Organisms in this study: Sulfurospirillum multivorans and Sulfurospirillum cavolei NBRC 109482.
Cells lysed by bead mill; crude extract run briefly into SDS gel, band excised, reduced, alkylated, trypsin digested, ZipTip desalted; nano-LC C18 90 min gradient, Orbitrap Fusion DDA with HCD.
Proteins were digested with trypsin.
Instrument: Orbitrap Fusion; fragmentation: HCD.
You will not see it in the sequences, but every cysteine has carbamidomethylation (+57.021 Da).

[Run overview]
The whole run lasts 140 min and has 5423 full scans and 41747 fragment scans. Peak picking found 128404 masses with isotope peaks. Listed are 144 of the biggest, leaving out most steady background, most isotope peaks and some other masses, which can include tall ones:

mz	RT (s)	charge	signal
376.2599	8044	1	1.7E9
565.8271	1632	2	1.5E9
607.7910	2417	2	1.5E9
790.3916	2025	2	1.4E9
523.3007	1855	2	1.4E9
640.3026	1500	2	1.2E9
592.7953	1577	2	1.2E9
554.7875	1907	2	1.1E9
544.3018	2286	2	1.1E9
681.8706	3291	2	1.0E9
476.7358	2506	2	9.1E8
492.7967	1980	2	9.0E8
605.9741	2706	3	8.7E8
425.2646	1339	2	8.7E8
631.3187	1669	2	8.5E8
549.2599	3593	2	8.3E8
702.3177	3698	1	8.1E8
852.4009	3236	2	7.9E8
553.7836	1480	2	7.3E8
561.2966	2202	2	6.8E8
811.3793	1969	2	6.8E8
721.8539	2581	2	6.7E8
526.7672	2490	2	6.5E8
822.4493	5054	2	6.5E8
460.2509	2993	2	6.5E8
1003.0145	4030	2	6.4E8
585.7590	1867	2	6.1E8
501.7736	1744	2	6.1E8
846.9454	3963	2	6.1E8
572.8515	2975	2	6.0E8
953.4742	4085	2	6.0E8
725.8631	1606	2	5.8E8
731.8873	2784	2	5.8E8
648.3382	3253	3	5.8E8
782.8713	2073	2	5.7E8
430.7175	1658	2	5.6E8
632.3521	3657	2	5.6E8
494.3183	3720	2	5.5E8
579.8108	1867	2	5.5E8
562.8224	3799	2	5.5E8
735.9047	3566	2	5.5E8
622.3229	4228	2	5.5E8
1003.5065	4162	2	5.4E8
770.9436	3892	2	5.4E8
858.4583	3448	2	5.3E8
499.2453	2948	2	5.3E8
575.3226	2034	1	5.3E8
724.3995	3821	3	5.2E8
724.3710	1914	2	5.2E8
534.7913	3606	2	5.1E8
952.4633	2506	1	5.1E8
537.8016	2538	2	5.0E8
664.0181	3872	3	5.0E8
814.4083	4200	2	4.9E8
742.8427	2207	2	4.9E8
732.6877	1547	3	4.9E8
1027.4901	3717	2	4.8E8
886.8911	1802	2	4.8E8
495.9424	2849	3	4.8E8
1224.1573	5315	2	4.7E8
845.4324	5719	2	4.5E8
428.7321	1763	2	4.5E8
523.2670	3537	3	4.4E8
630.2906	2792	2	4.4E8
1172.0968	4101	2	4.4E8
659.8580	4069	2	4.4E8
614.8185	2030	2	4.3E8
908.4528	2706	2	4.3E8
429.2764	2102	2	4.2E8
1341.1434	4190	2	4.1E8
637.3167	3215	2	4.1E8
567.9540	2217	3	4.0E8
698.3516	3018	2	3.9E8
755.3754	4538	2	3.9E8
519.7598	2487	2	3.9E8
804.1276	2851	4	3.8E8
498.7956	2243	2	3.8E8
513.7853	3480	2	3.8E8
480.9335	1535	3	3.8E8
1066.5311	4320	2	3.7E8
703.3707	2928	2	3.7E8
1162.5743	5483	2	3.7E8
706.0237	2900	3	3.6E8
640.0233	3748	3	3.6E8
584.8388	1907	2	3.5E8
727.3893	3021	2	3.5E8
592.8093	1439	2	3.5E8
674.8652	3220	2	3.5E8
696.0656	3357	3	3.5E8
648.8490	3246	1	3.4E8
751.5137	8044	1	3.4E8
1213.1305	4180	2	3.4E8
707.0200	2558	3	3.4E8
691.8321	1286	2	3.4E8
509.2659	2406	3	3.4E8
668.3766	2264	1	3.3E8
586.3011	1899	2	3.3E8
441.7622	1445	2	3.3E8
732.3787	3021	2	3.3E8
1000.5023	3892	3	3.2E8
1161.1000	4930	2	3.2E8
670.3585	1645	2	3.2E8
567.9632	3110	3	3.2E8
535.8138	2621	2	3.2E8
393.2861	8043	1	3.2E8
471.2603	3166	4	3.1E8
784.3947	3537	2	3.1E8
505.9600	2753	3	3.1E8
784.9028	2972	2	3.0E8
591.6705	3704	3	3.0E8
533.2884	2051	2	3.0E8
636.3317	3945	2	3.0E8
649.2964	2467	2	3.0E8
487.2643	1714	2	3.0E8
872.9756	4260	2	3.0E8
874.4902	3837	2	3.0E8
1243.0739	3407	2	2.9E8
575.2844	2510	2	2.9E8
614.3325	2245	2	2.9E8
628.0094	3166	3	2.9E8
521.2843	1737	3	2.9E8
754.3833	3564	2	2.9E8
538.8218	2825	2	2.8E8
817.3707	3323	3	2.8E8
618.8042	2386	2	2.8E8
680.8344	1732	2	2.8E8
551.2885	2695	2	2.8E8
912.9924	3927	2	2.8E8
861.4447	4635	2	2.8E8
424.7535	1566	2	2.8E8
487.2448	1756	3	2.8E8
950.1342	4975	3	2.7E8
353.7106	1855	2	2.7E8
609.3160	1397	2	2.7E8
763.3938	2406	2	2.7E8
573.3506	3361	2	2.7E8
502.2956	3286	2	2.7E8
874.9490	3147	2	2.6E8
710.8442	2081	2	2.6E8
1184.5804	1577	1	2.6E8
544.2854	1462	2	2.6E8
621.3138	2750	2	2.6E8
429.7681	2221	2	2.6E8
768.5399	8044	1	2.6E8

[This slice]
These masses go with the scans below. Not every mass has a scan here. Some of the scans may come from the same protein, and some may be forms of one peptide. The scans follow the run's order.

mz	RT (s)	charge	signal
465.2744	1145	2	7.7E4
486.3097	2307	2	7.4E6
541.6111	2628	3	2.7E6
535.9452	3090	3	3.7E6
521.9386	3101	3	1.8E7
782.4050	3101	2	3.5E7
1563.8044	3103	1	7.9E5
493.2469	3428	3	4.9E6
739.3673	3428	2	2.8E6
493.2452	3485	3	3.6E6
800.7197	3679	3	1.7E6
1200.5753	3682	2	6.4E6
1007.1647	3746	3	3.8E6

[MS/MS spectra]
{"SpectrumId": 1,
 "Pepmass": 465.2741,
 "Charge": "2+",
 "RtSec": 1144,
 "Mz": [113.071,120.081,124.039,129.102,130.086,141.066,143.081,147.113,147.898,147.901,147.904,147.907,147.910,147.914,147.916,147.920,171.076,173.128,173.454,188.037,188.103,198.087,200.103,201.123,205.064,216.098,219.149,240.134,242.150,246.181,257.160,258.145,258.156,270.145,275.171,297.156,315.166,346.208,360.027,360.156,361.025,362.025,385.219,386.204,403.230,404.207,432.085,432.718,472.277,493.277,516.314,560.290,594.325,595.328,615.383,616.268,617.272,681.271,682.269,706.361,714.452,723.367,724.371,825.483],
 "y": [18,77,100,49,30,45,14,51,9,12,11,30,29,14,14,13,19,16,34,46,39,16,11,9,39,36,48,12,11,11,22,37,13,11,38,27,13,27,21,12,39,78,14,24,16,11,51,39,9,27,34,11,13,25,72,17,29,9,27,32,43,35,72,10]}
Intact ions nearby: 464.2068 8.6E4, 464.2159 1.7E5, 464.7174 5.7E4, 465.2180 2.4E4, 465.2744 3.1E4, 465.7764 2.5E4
Peak identities:
  147.11 y1
  275.17 y2
  403.23 y3
  516.31 y4
  615.38 y5
  714.45 y6
  216.10 b2
  315.17 b3
  129.10 y1-18
  130.09 y1-17
  257.16 y2-18
  258.15 y2-17
  385.22 y3-18
  386.20 y3-17
  198.09 b2-18
  297.16 b3-18
  188.10 a2
First choice: NTVVIQQK
Conf.: 99%
Alternatives: nothing close
Source protein: Ribosome hibernation promoting factor (SMUL_1089, A0AA86DZ36)
Apparently also in the isolation window: GM(ox)ETFAQK (2+), giving b2 205.06, y3 346.21, y4 493.28, y5 594.33, y6 723.37

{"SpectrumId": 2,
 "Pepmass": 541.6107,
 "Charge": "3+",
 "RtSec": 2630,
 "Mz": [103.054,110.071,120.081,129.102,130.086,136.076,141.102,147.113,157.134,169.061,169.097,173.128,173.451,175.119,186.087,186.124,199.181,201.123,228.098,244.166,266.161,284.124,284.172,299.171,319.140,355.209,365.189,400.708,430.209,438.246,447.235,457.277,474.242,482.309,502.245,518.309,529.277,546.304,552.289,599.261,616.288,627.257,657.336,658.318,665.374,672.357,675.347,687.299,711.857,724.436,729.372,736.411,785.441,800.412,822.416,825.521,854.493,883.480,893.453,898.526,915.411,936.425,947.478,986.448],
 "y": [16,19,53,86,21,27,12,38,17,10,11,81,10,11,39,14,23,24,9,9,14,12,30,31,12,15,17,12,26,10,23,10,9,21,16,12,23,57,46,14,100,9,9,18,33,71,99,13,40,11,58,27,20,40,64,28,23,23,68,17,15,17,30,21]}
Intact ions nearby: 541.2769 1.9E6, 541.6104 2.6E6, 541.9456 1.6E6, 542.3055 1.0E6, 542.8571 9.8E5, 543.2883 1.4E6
Peak identities:
  147.11 y1
  284.17 y2
  355.21 y3
  502.25 y4
  616.29 y5
  729.37 y6
  365.19 y6^2+
  800.41 y7
  400.71 y7^2+
  947.48 y8
  474.24 y8^2+
  186.12 b2
  447.24 b4
  546.30 b5
  675.35 b6
  822.42 b7
  893.45 b8
  129.10 y1-18
  130.09 y1-17
  266.16 y2-18
  438.25 y4-64
  552.29 y5-64
  599.26 y5-17
  665.37 y6-64
  736.41 y7-64
  883.48 y8-64
  169.10 b2-17
  430.21 b4-17
  529.28 b5-17
  657.34 b6-18
  658.32 b6-17
  518.31 a5
  299.17 internal AIN
  319.14 internal GFN
  110.07 Imm-H
  120.08 Imm-F
First choice: KGFNVEFAINM(ox)AHK isolated at M+1
Conf.: 99%
Alternatives: nothing close
Source protein: Ribosome hibernation promoting factor (SMUL_1089, A0AA86DZ36)

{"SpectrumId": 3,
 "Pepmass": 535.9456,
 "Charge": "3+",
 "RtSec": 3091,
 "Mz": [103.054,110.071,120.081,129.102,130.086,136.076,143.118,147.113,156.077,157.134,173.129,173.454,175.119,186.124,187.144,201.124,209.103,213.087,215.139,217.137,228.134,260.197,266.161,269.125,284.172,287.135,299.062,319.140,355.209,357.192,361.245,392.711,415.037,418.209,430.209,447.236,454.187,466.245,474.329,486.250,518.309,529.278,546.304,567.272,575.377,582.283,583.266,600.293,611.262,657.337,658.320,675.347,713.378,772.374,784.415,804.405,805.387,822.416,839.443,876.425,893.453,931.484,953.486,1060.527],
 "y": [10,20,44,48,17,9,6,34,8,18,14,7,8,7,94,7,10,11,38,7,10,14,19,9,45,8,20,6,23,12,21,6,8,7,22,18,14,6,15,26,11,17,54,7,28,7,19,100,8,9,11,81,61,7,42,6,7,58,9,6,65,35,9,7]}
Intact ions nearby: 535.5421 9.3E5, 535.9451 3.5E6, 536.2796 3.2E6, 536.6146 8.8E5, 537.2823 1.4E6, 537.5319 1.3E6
Peak identities:
  147.11 y1
  284.17 y2
  355.21 y3
  486.25 y4
  600.29 y5
  713.38 y6
  357.19 y6^2+
  784.42 y7
  392.71 y7^2+
  931.48 y8
  466.25 y8^2+
  1060.53 y9
  186.12 b2
  447.24 b4
  546.30 b5
  675.35 b6
  822.42 b7
  893.45 b8
  129.10 y1-18
  130.09 y1-17
  266.16 y2-18
  583.27 y5-17
  430.21 b4-17
  529.28 b5-17
  657.34 b6-18
  658.32 b6-17
  804.41 b7-18
  805.39 b7-17
  876.43 b8-17
  518.31 a5
  209.10 internal AH
  228.13 internal IN
  319.14 internal GFN
  418.21 internal GFNV
  454.19 internal NMAH
  110.07 Imm-H
  120.08 Imm-F
First choice: KGFNVEFAINMAHK
Conf.: 99%
Alternatives: nothing close
Source protein: Ribosome hibernation promoting factor (SMUL_1089, A0AA86DZ36)

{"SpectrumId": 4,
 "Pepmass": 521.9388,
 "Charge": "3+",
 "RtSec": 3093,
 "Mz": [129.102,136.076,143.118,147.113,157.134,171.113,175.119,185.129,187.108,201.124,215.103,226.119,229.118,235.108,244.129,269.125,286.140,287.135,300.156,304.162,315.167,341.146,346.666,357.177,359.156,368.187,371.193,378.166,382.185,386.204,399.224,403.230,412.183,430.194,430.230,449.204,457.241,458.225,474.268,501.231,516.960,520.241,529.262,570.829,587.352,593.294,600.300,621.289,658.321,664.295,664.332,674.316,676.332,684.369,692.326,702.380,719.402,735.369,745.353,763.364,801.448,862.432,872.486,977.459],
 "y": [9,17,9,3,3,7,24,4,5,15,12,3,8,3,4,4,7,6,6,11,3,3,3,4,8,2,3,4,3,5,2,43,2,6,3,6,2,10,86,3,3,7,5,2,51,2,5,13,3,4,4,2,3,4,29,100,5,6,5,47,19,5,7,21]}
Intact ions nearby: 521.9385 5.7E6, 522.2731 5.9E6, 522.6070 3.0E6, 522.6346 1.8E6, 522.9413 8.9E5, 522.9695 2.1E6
Peak identities:
  175.12 y1
  304.16 y2
  403.23 y3
  474.27 y4
  587.35 y5
  702.38 y6
  801.45 y7
  872.49 y8
  244.13 b2
  359.16 b3
  458.23 b4
  621.29 b5
  692.33 b6
  346.67 b6^2+
  763.36 b7
  382.19 b7^2+
  862.43 b8
  977.46 b9
  287.14 y2-17
  386.20 y3-17
  457.24 y4-17
  684.37 y6-18
  226.12 b2-18
  341.15 b3-18
  674.32 b6-18
  745.35 b7-18
  430.23 a4
  593.29 a5
  664.33 a6
  735.37 a7
  143.12 internal AV-28
  157.13 internal LA-28
  171.11 internal AV
  185.13 internal LA
  187.11 internal DV-28
  201.12 internal DL-28
  215.10 internal DV
  229.12 internal DL
  235.11 internal YA
  286.14 internal AVD
  300.16 internal DLA
  357.18 internal AAVD
  378.17 internal DVY
  399.22 internal AVDL
  449.20 internal DVYA
  136.08 Imm-Y
First choice: DKDVYAAVDLAVER
Conf.: 99%
Alternatives: nothing close
Source protein: Ribosome hibernation promoting factor (SMUL_1089, A0AA86DZ36)

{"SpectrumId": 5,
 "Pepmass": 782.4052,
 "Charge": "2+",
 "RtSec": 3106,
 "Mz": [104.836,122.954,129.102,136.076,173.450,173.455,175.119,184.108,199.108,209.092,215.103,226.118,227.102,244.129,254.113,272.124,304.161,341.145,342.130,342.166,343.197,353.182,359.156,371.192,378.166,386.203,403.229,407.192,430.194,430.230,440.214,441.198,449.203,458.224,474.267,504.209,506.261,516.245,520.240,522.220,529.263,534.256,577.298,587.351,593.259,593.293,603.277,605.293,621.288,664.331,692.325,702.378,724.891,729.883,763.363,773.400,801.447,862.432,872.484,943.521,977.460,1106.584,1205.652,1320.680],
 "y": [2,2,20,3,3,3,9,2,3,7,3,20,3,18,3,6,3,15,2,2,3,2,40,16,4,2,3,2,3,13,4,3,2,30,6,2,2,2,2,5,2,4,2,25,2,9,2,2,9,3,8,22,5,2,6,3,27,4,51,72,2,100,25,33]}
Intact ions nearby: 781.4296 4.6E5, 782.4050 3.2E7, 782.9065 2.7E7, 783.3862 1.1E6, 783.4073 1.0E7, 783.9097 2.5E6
The same neutral mass as scan 4, at another charge and at about the same time. Shared peaks include that scan's y1, y2, y3, y4, y5, y6, y7 and y8.
Peak identities:
  175.12 y1
  304.16 y2
  403.23 y3
  474.27 y4
  587.35 y5
  702.38 y6
  801.45 y7
  872.48 y8
  943.52 y9
  1106.58 y10
  1205.65 y11
  1320.68 y12
  724.89 y13^2+
  244.13 b2
  359.16 b3
  458.22 b4
  621.29 b5
  692.33 b6
  763.36 b7
  862.43 b8
  977.46 b9
  386.20 y3-17
  226.12 b2-18
  227.10 b2-17
  341.15 b3-18
  342.13 b3-17
  440.21 b4-18
  441.20 b4-17
  603.28 b5-18
  430.23 a4
  593.29 a5
  664.33 a6
  773.40 precursor-18^2+
  215.10 internal DV
  343.20 internal KDV
  378.17 internal DVY
  449.20 internal DVYA
  506.26 internal KDVY
  136.08 Imm-Y
First choice: DKDVYAAVDLAVER
Conf.: 99%
Alternatives: nothing close
Source protein: Ribosome hibernation promoting factor (SMUL_1089, A0AA86DZ36)

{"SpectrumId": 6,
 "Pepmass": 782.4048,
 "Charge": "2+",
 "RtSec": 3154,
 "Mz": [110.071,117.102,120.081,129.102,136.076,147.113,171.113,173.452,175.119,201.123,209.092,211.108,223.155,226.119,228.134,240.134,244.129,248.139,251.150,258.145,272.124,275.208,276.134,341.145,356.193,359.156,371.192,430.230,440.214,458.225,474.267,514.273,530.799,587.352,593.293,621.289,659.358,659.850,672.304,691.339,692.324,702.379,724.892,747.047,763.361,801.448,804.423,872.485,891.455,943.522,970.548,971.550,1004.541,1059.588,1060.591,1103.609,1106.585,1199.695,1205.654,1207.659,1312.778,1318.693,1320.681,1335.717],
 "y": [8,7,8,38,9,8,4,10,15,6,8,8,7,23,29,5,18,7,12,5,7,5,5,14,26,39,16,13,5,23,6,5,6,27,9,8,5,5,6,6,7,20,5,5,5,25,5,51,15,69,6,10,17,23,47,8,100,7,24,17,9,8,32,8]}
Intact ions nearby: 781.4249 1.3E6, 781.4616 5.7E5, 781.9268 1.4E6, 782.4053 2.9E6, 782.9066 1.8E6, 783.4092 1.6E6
Same neutral mass as scan 4, in a different charge state. The peaks in common include scan 4's b6, b7, y1, y4, y5, y6, y7 and y8.
Peak identities:
  175.12 y1
  474.27 y4
  587.35 y5
  702.38 y6
  801.45 y7
  872.49 y8
  943.52 y9
  1106.59 y10
  1205.65 y11
  1320.68 y12
  724.89 y13^2+
  244.13 b2
  359.16 b3
  458.23 b4
  621.29 b5
  692.32 b6
  763.36 b7
  226.12 b2-18
  341.15 b3-18
  440.21 b4-18
  430.23 a4
  593.29 a5
  171.11 internal AV
  136.08 Imm-Y
First choice: DKDVYAAVDLAVER
Conf.: 99%
Alternatives: nothing close
Source protein: Ribosome hibernation promoting factor (SMUL_1089, A0AA86DZ36)

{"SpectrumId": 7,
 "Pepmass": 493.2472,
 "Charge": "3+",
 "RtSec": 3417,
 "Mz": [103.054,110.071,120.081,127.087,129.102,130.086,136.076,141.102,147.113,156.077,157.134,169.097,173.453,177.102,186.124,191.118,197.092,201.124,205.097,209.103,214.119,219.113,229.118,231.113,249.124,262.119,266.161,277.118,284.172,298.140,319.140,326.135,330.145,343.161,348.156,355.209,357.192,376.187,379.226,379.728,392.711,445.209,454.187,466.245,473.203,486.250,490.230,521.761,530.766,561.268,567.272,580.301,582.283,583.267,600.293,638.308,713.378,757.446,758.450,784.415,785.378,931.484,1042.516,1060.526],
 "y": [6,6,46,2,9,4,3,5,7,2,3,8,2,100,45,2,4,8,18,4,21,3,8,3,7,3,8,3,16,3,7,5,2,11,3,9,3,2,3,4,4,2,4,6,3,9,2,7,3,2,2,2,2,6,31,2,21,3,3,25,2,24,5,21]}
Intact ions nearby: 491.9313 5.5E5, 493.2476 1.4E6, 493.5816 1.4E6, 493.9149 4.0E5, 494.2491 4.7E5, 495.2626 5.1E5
Against scan 3, this peptide measures about 128.10 Da lighter. Recurring here: that scan's y5, y6, y6^2+, y7, y7^2+, y8, y8^2+ and y9. Moved by the same mass: scan 3's b4 to 319.14 (b3 here).
Peak identities:
  147.11 y1
  284.17 y2
  355.21 y3
  486.25 y4
  600.29 y5
  713.38 y6
  357.19 y6^2+
  784.42 y7
  392.71 y7^2+
  931.48 y8
  466.25 y8^2+
  1060.53 y9
  530.77 y9^2+
  580.30 y10^2+
  205.10 b2
  319.14 b3
  129.10 y1-18
  130.09 y1-17
  266.16 y2-18
  583.27 y5-17
  1042.52 y9-18
  521.76 y9-18^2+
  177.10 a2
  186.12 internal NV-28
  191.12 internal FA-28
  201.12 internal VE-28
  209.10 internal AH
  214.12 internal NV
  219.11 internal FA
  229.12 internal VE
  249.12 internal EF-28
  262.12 internal FN
  277.12 internal EF
  330.15 internal EFA-18
  343.16 internal NVE
  348.16 internal EFA
  376.19 internal VEF
  454.19 internal NMAH
  490.23 internal FNVE
  110.07 Imm-H
  120.08 Imm-F
First choice: GFNVEFAINMAHK
Conf.: 99%
Alternatives: nothing close
Source protein: Ribosome hibernation promoting factor (SMUL_1089, A0AA86DZ36)

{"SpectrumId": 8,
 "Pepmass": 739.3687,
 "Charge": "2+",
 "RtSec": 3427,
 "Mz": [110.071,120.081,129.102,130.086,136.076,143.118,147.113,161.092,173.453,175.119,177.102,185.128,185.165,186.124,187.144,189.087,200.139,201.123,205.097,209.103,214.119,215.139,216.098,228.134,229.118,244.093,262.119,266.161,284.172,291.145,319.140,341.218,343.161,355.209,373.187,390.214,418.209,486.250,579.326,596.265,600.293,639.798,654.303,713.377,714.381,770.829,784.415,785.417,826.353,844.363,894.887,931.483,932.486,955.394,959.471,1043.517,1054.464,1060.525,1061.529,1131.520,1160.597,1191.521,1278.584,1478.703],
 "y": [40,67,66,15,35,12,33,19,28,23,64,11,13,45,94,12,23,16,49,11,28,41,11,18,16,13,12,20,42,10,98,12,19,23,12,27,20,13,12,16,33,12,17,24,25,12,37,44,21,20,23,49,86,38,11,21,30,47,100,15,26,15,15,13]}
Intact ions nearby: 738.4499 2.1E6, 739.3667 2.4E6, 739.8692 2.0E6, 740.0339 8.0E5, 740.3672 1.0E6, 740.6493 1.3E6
Same neutral mass as scan 7, at another charge and at about the same time. Shared peaks include that scan's y2, y3, y4, y5, y6, y7, y8 and y9.
Peak identities:
  147.11 y1
  284.17 y2
  355.21 y3
  486.25 y4
  600.29 y5
  713.38 y6
  784.42 y7
  931.48 y8
  1060.53 y9
  205.10 b2
  319.14 b3
  418.21 b4
  129.10 y1-18
  130.09 y1-17
  266.16 y2-18
  177.10 a2
  291.15 a3
  390.21 a4
  343.16 internal NVE
  110.07 Imm-H
  120.08 Imm-F
First choice: GFNVEFAINMAHK
Conf.: 99%
Alternatives: nothing close
Source protein: Ribosome hibernation promoting factor (SMUL_1089, A0AA86DZ36)

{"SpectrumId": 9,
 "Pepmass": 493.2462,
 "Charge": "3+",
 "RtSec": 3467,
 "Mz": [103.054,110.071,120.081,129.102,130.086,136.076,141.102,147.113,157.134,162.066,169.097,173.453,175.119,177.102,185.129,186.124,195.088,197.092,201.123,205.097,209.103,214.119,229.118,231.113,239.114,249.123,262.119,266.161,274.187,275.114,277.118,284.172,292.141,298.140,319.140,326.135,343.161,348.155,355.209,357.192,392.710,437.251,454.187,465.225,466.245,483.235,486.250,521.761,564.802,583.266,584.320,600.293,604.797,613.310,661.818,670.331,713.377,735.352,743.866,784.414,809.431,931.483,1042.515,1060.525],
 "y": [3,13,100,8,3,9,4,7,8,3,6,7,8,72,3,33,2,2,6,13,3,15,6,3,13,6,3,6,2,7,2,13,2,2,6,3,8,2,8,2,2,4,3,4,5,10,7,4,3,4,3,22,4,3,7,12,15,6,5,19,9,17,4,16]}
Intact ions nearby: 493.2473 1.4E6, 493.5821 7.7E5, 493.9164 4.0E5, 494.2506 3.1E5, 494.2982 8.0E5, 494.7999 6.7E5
The same precursor as scan 7. Shared peaks include that scan's y5, y6, y6^2+, y7, y7^2+, y8, y8^2+ and y9.
Peak identities:
  147.11 y1
  284.17 y2
  355.21 y3
  486.25 y4
  600.29 y5
  713.38 y6
  357.19 y6^2+
  784.41 y7
  392.71 y7^2+
  931.48 y8
  466.25 y8^2+
  1060.53 y9
  205.10 b2
  319.14 b3
  129.10 y1-18
  130.09 y1-17
  266.16 y2-18
  583.27 y5-17
  1042.52 y9-18
  521.76 y9-18^2+
  177.10 a2
  157.13 internal AI-28
  185.13 internal AI
  186.12 internal NV-28
  201.12 internal VE-28
  209.10 internal AH
  214.12 internal NV
  229.12 internal VE
  249.12 internal EF-28
  262.12 internal FN
  277.12 internal EF
  343.16 internal NVE
  348.16 internal EFA
  454.19 internal NMAH
  110.07 Imm-H
  120.08 Imm-F
First choice: GFNVEFAINMAHK
Conf.: 99%
Alternatives: nothing close
Source protein: Ribosome hibernation promoting factor (SMUL_1089, A0AA86DZ36)

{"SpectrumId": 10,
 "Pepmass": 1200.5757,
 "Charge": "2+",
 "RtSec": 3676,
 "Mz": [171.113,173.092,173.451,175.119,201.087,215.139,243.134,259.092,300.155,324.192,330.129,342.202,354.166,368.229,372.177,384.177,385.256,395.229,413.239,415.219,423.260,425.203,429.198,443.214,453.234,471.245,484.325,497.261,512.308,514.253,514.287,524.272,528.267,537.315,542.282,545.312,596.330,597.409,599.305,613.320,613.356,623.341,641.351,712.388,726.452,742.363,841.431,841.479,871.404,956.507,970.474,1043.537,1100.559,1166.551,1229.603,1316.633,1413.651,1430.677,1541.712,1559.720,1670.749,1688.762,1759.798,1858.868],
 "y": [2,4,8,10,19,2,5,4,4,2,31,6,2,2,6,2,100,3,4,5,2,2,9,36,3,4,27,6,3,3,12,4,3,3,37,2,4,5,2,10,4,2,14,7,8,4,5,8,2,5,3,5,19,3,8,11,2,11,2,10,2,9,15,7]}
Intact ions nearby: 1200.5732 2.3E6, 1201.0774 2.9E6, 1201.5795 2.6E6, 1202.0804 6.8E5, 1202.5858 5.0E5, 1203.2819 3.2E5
Peak identities:
  175.12 y1
  385.26 y3
  484.33 y4
  597.41 y5
  726.45 y6
  841.48 y7
  956.51 y8
  1043.54 y9
  1100.56 y10
  1229.60 y11
  1316.63 y12
  1430.68 y13
  1559.72 y14
  1688.76 y15
  1759.80 y16
  1858.87 y17
  201.09 b2
  330.13 b3
  443.21 b4
  542.28 b5
  641.35 b6
  712.39 b7
  841.43 b8
  970.47 b9
  368.23 y3-17
  1413.65 y13-17
  1541.71 y14-18
  1670.75 y15-18
  871.40 y16-18^2+
  425.20 b4-18
  524.27 b5-18
  623.34 b6-18
  173.09 a2
  415.22 a4
  514.29 a5
  613.36 a6
  171.11 internal VA
  215.14 internal EL-28
  243.13 internal EL
  259.09 internal EE
  300.16 internal VAE
  324.19 internal ELV-18
  342.20 internal ELV
  354.17 internal EEL-18
  372.18 internal EEL
  429.20 internal VAEE
  471.25 internal EELV
First choice: AEELVVAEENSEGSDDEIVPIR
Conf.: 99%
Alternatives: nothing close
Source protein: Ribosome hibernation promoting factor (SMUL_1089, A0AA86DZ36)

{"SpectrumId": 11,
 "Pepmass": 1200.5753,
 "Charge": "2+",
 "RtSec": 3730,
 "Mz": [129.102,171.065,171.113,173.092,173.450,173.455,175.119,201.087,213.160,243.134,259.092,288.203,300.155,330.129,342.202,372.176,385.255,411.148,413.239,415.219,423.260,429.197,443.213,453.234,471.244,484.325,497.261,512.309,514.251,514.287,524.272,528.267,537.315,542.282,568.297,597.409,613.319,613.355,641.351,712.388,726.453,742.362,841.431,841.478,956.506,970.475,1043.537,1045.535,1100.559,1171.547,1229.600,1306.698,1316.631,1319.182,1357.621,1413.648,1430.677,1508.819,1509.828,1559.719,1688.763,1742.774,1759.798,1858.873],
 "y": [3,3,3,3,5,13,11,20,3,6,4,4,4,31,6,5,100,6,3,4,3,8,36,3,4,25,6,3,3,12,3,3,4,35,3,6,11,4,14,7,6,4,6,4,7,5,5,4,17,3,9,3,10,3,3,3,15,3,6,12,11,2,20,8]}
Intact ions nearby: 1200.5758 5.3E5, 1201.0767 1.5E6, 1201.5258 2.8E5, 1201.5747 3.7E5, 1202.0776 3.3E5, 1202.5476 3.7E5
The same precursor as scan 10. Recurring here: scan 10's y10, y11, y12, y13, y14, y15, y16 and y17.
Peak identities:
  175.12 y1
  288.20 y2
  385.26 y3
  484.33 y4
  597.41 y5
  726.45 y6
  841.48 y7
  956.51 y8
  1043.54 y9
  1100.56 y10
  1229.60 y11
  1316.63 y12
  1430.68 y13
  1559.72 y14
  1688.76 y15
  1759.80 y16
  1858.87 y17
  201.09 b2
  330.13 b3
  443.21 b4
  542.28 b5
  641.35 b6
  712.39 b7
  841.43 b8
  970.48 b9
  1171.55 b11
  1357.62 b13
  1413.65 y13-17
  1742.77 y16-17
  524.27 b5-18
  173.09 a2
  415.22 a4
  514.29 a5
  613.36 a6
  171.11 internal VA
  213.16 internal LV
  243.13 internal EL
  259.09 internal EE
  300.16 internal VAE
  342.20 internal ELV
  372.18 internal EEL
  429.20 internal VAEE
  471.24 internal EELV
First choice: AEELVVAEENSEGSDDEIVPIR
Conf.: 99%
Alternatives: nothing close
Source protein: Ribosome hibernation promoting factor (SMUL_1089, A0AA86DZ36)

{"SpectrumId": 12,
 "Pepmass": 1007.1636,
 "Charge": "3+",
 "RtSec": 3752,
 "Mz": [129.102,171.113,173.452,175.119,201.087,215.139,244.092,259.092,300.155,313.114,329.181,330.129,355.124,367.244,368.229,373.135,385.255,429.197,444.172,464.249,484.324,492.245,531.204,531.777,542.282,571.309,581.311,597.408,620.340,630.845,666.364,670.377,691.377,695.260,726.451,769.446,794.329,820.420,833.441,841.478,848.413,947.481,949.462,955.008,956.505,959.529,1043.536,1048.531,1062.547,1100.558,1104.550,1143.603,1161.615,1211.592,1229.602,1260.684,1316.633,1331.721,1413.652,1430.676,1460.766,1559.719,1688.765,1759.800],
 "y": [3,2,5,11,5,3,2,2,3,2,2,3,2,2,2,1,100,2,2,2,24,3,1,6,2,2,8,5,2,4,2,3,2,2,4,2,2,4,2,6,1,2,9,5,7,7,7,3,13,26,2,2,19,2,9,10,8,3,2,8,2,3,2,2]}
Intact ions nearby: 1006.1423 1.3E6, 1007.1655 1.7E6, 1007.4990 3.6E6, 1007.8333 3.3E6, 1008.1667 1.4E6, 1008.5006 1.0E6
Against scan 10, the neutral mass is about 619.33 Da heavier. Recurring here: that scan's y9, y10, y11, y12, y13, y14, y15 and y16. Moved by the same mass: scan 10's b2 to 820.42 (b7 here), b3 to 949.46 (b8 here), b4 to 1062.55 (b9 here), b5 to 1161.62 (b10 here), b6 to 1260.68 (b11 here).
Peak identities:
  175.12 y1
  385.26 y3
  484.32 y4
  597.41 y5
  726.45 y6
  841.48 y7
  956.51 y8
  1043.54 y9
  1100.56 y10
  1229.60 y11
  1316.63 y12
  1430.68 y13
  1559.72 y14
  1688.77 y15
  1759.80 y16
  215.14 b2
  329.18 b3
  492.25 b4
  620.34 b5
  691.38 b6
  820.42 b7
  949.46 b8
  1062.55 b9
  531.78 b9^2+
  1161.62 b10
  581.31 b10^2+
  1260.68 b11
  630.85 b11^2+
  1331.72 b12
  666.36 b12^2+
  1460.77 b13
  367.24 y3-18
  368.23 y3-17
  1211.59 y11-18
  1413.65 y13-17
  1143.60 b10-18
  464.25 a4
  171.11 internal VA
  201.09 internal AE
  244.09 internal EN
  259.09 internal EE
  300.16 internal VAE
  330.13 internal AEE
  355.12 internal EEN-18
  373.14 internal EEN
  429.20 internal VAEE
  444.17 internal AEEN
First choice: ITNYKAEELVVAEENSEGSDDEIVPIR
Conf.: 99%
Alternatives: nothing close
Source protein: Ribosome hibernation promoting factor (SMUL_1089, A0AA86DZ36)

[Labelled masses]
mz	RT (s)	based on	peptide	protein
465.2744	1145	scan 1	NTVVIQQK	Ribosome hibernation promoting factor (A0AA86DZ36)
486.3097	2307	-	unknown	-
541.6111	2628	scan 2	KGFNVEFAINM(ox)AHK isolated at M+1	Ribosome hibernation promoting factor (A0AA86DZ36)
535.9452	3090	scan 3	KGFNVEFAINMAHK	Ribosome hibernation promoting factor (A0AA86DZ36)
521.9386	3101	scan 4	DKDVYAAVDLAVER	Ribosome hibernation promoting factor (A0AA86DZ36)
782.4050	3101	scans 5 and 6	DKDVYAAVDLAVER	Ribosome hibernation promoting factor (A0AA86DZ36)
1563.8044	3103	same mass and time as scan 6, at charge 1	DKDVYAAVDLAVER	Ribosome hibernation promoting factor (A0AA86DZ36)
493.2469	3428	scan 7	GFNVEFAINMAHK	Ribosome hibernation promoting factor (A0AA86DZ36)
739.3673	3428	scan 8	GFNVEFAINMAHK	Ribosome hibernation promoting factor (A0AA86DZ36)
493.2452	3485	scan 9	GFNVEFAINMAHK	Ribosome hibernation promoting factor (A0AA86DZ36)
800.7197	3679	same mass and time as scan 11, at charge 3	AEELVVAEENSEGSDDEIVPIR	Ribosome hibernation promoting factor (A0AA86DZ36)
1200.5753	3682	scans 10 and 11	AEELVVAEENSEGSDDEIVPIR	Ribosome hibernation promoting factor (A0AA86DZ36)
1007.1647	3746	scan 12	ITNYKAEELVVAEENSEGSDDEIVPIR	Ribosome hibernation promoting factor (A0AA86DZ36)

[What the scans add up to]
- Scans 1, 2, 3, 4, 5, 6, 7, 8, 9, 10, 11 and 12: 6 peptides of Ribosome hibernation promoting factor (SMUL_1089, A0AA86DZ36). These scans cover residues 50-85 and 97-123 of its 170 residues.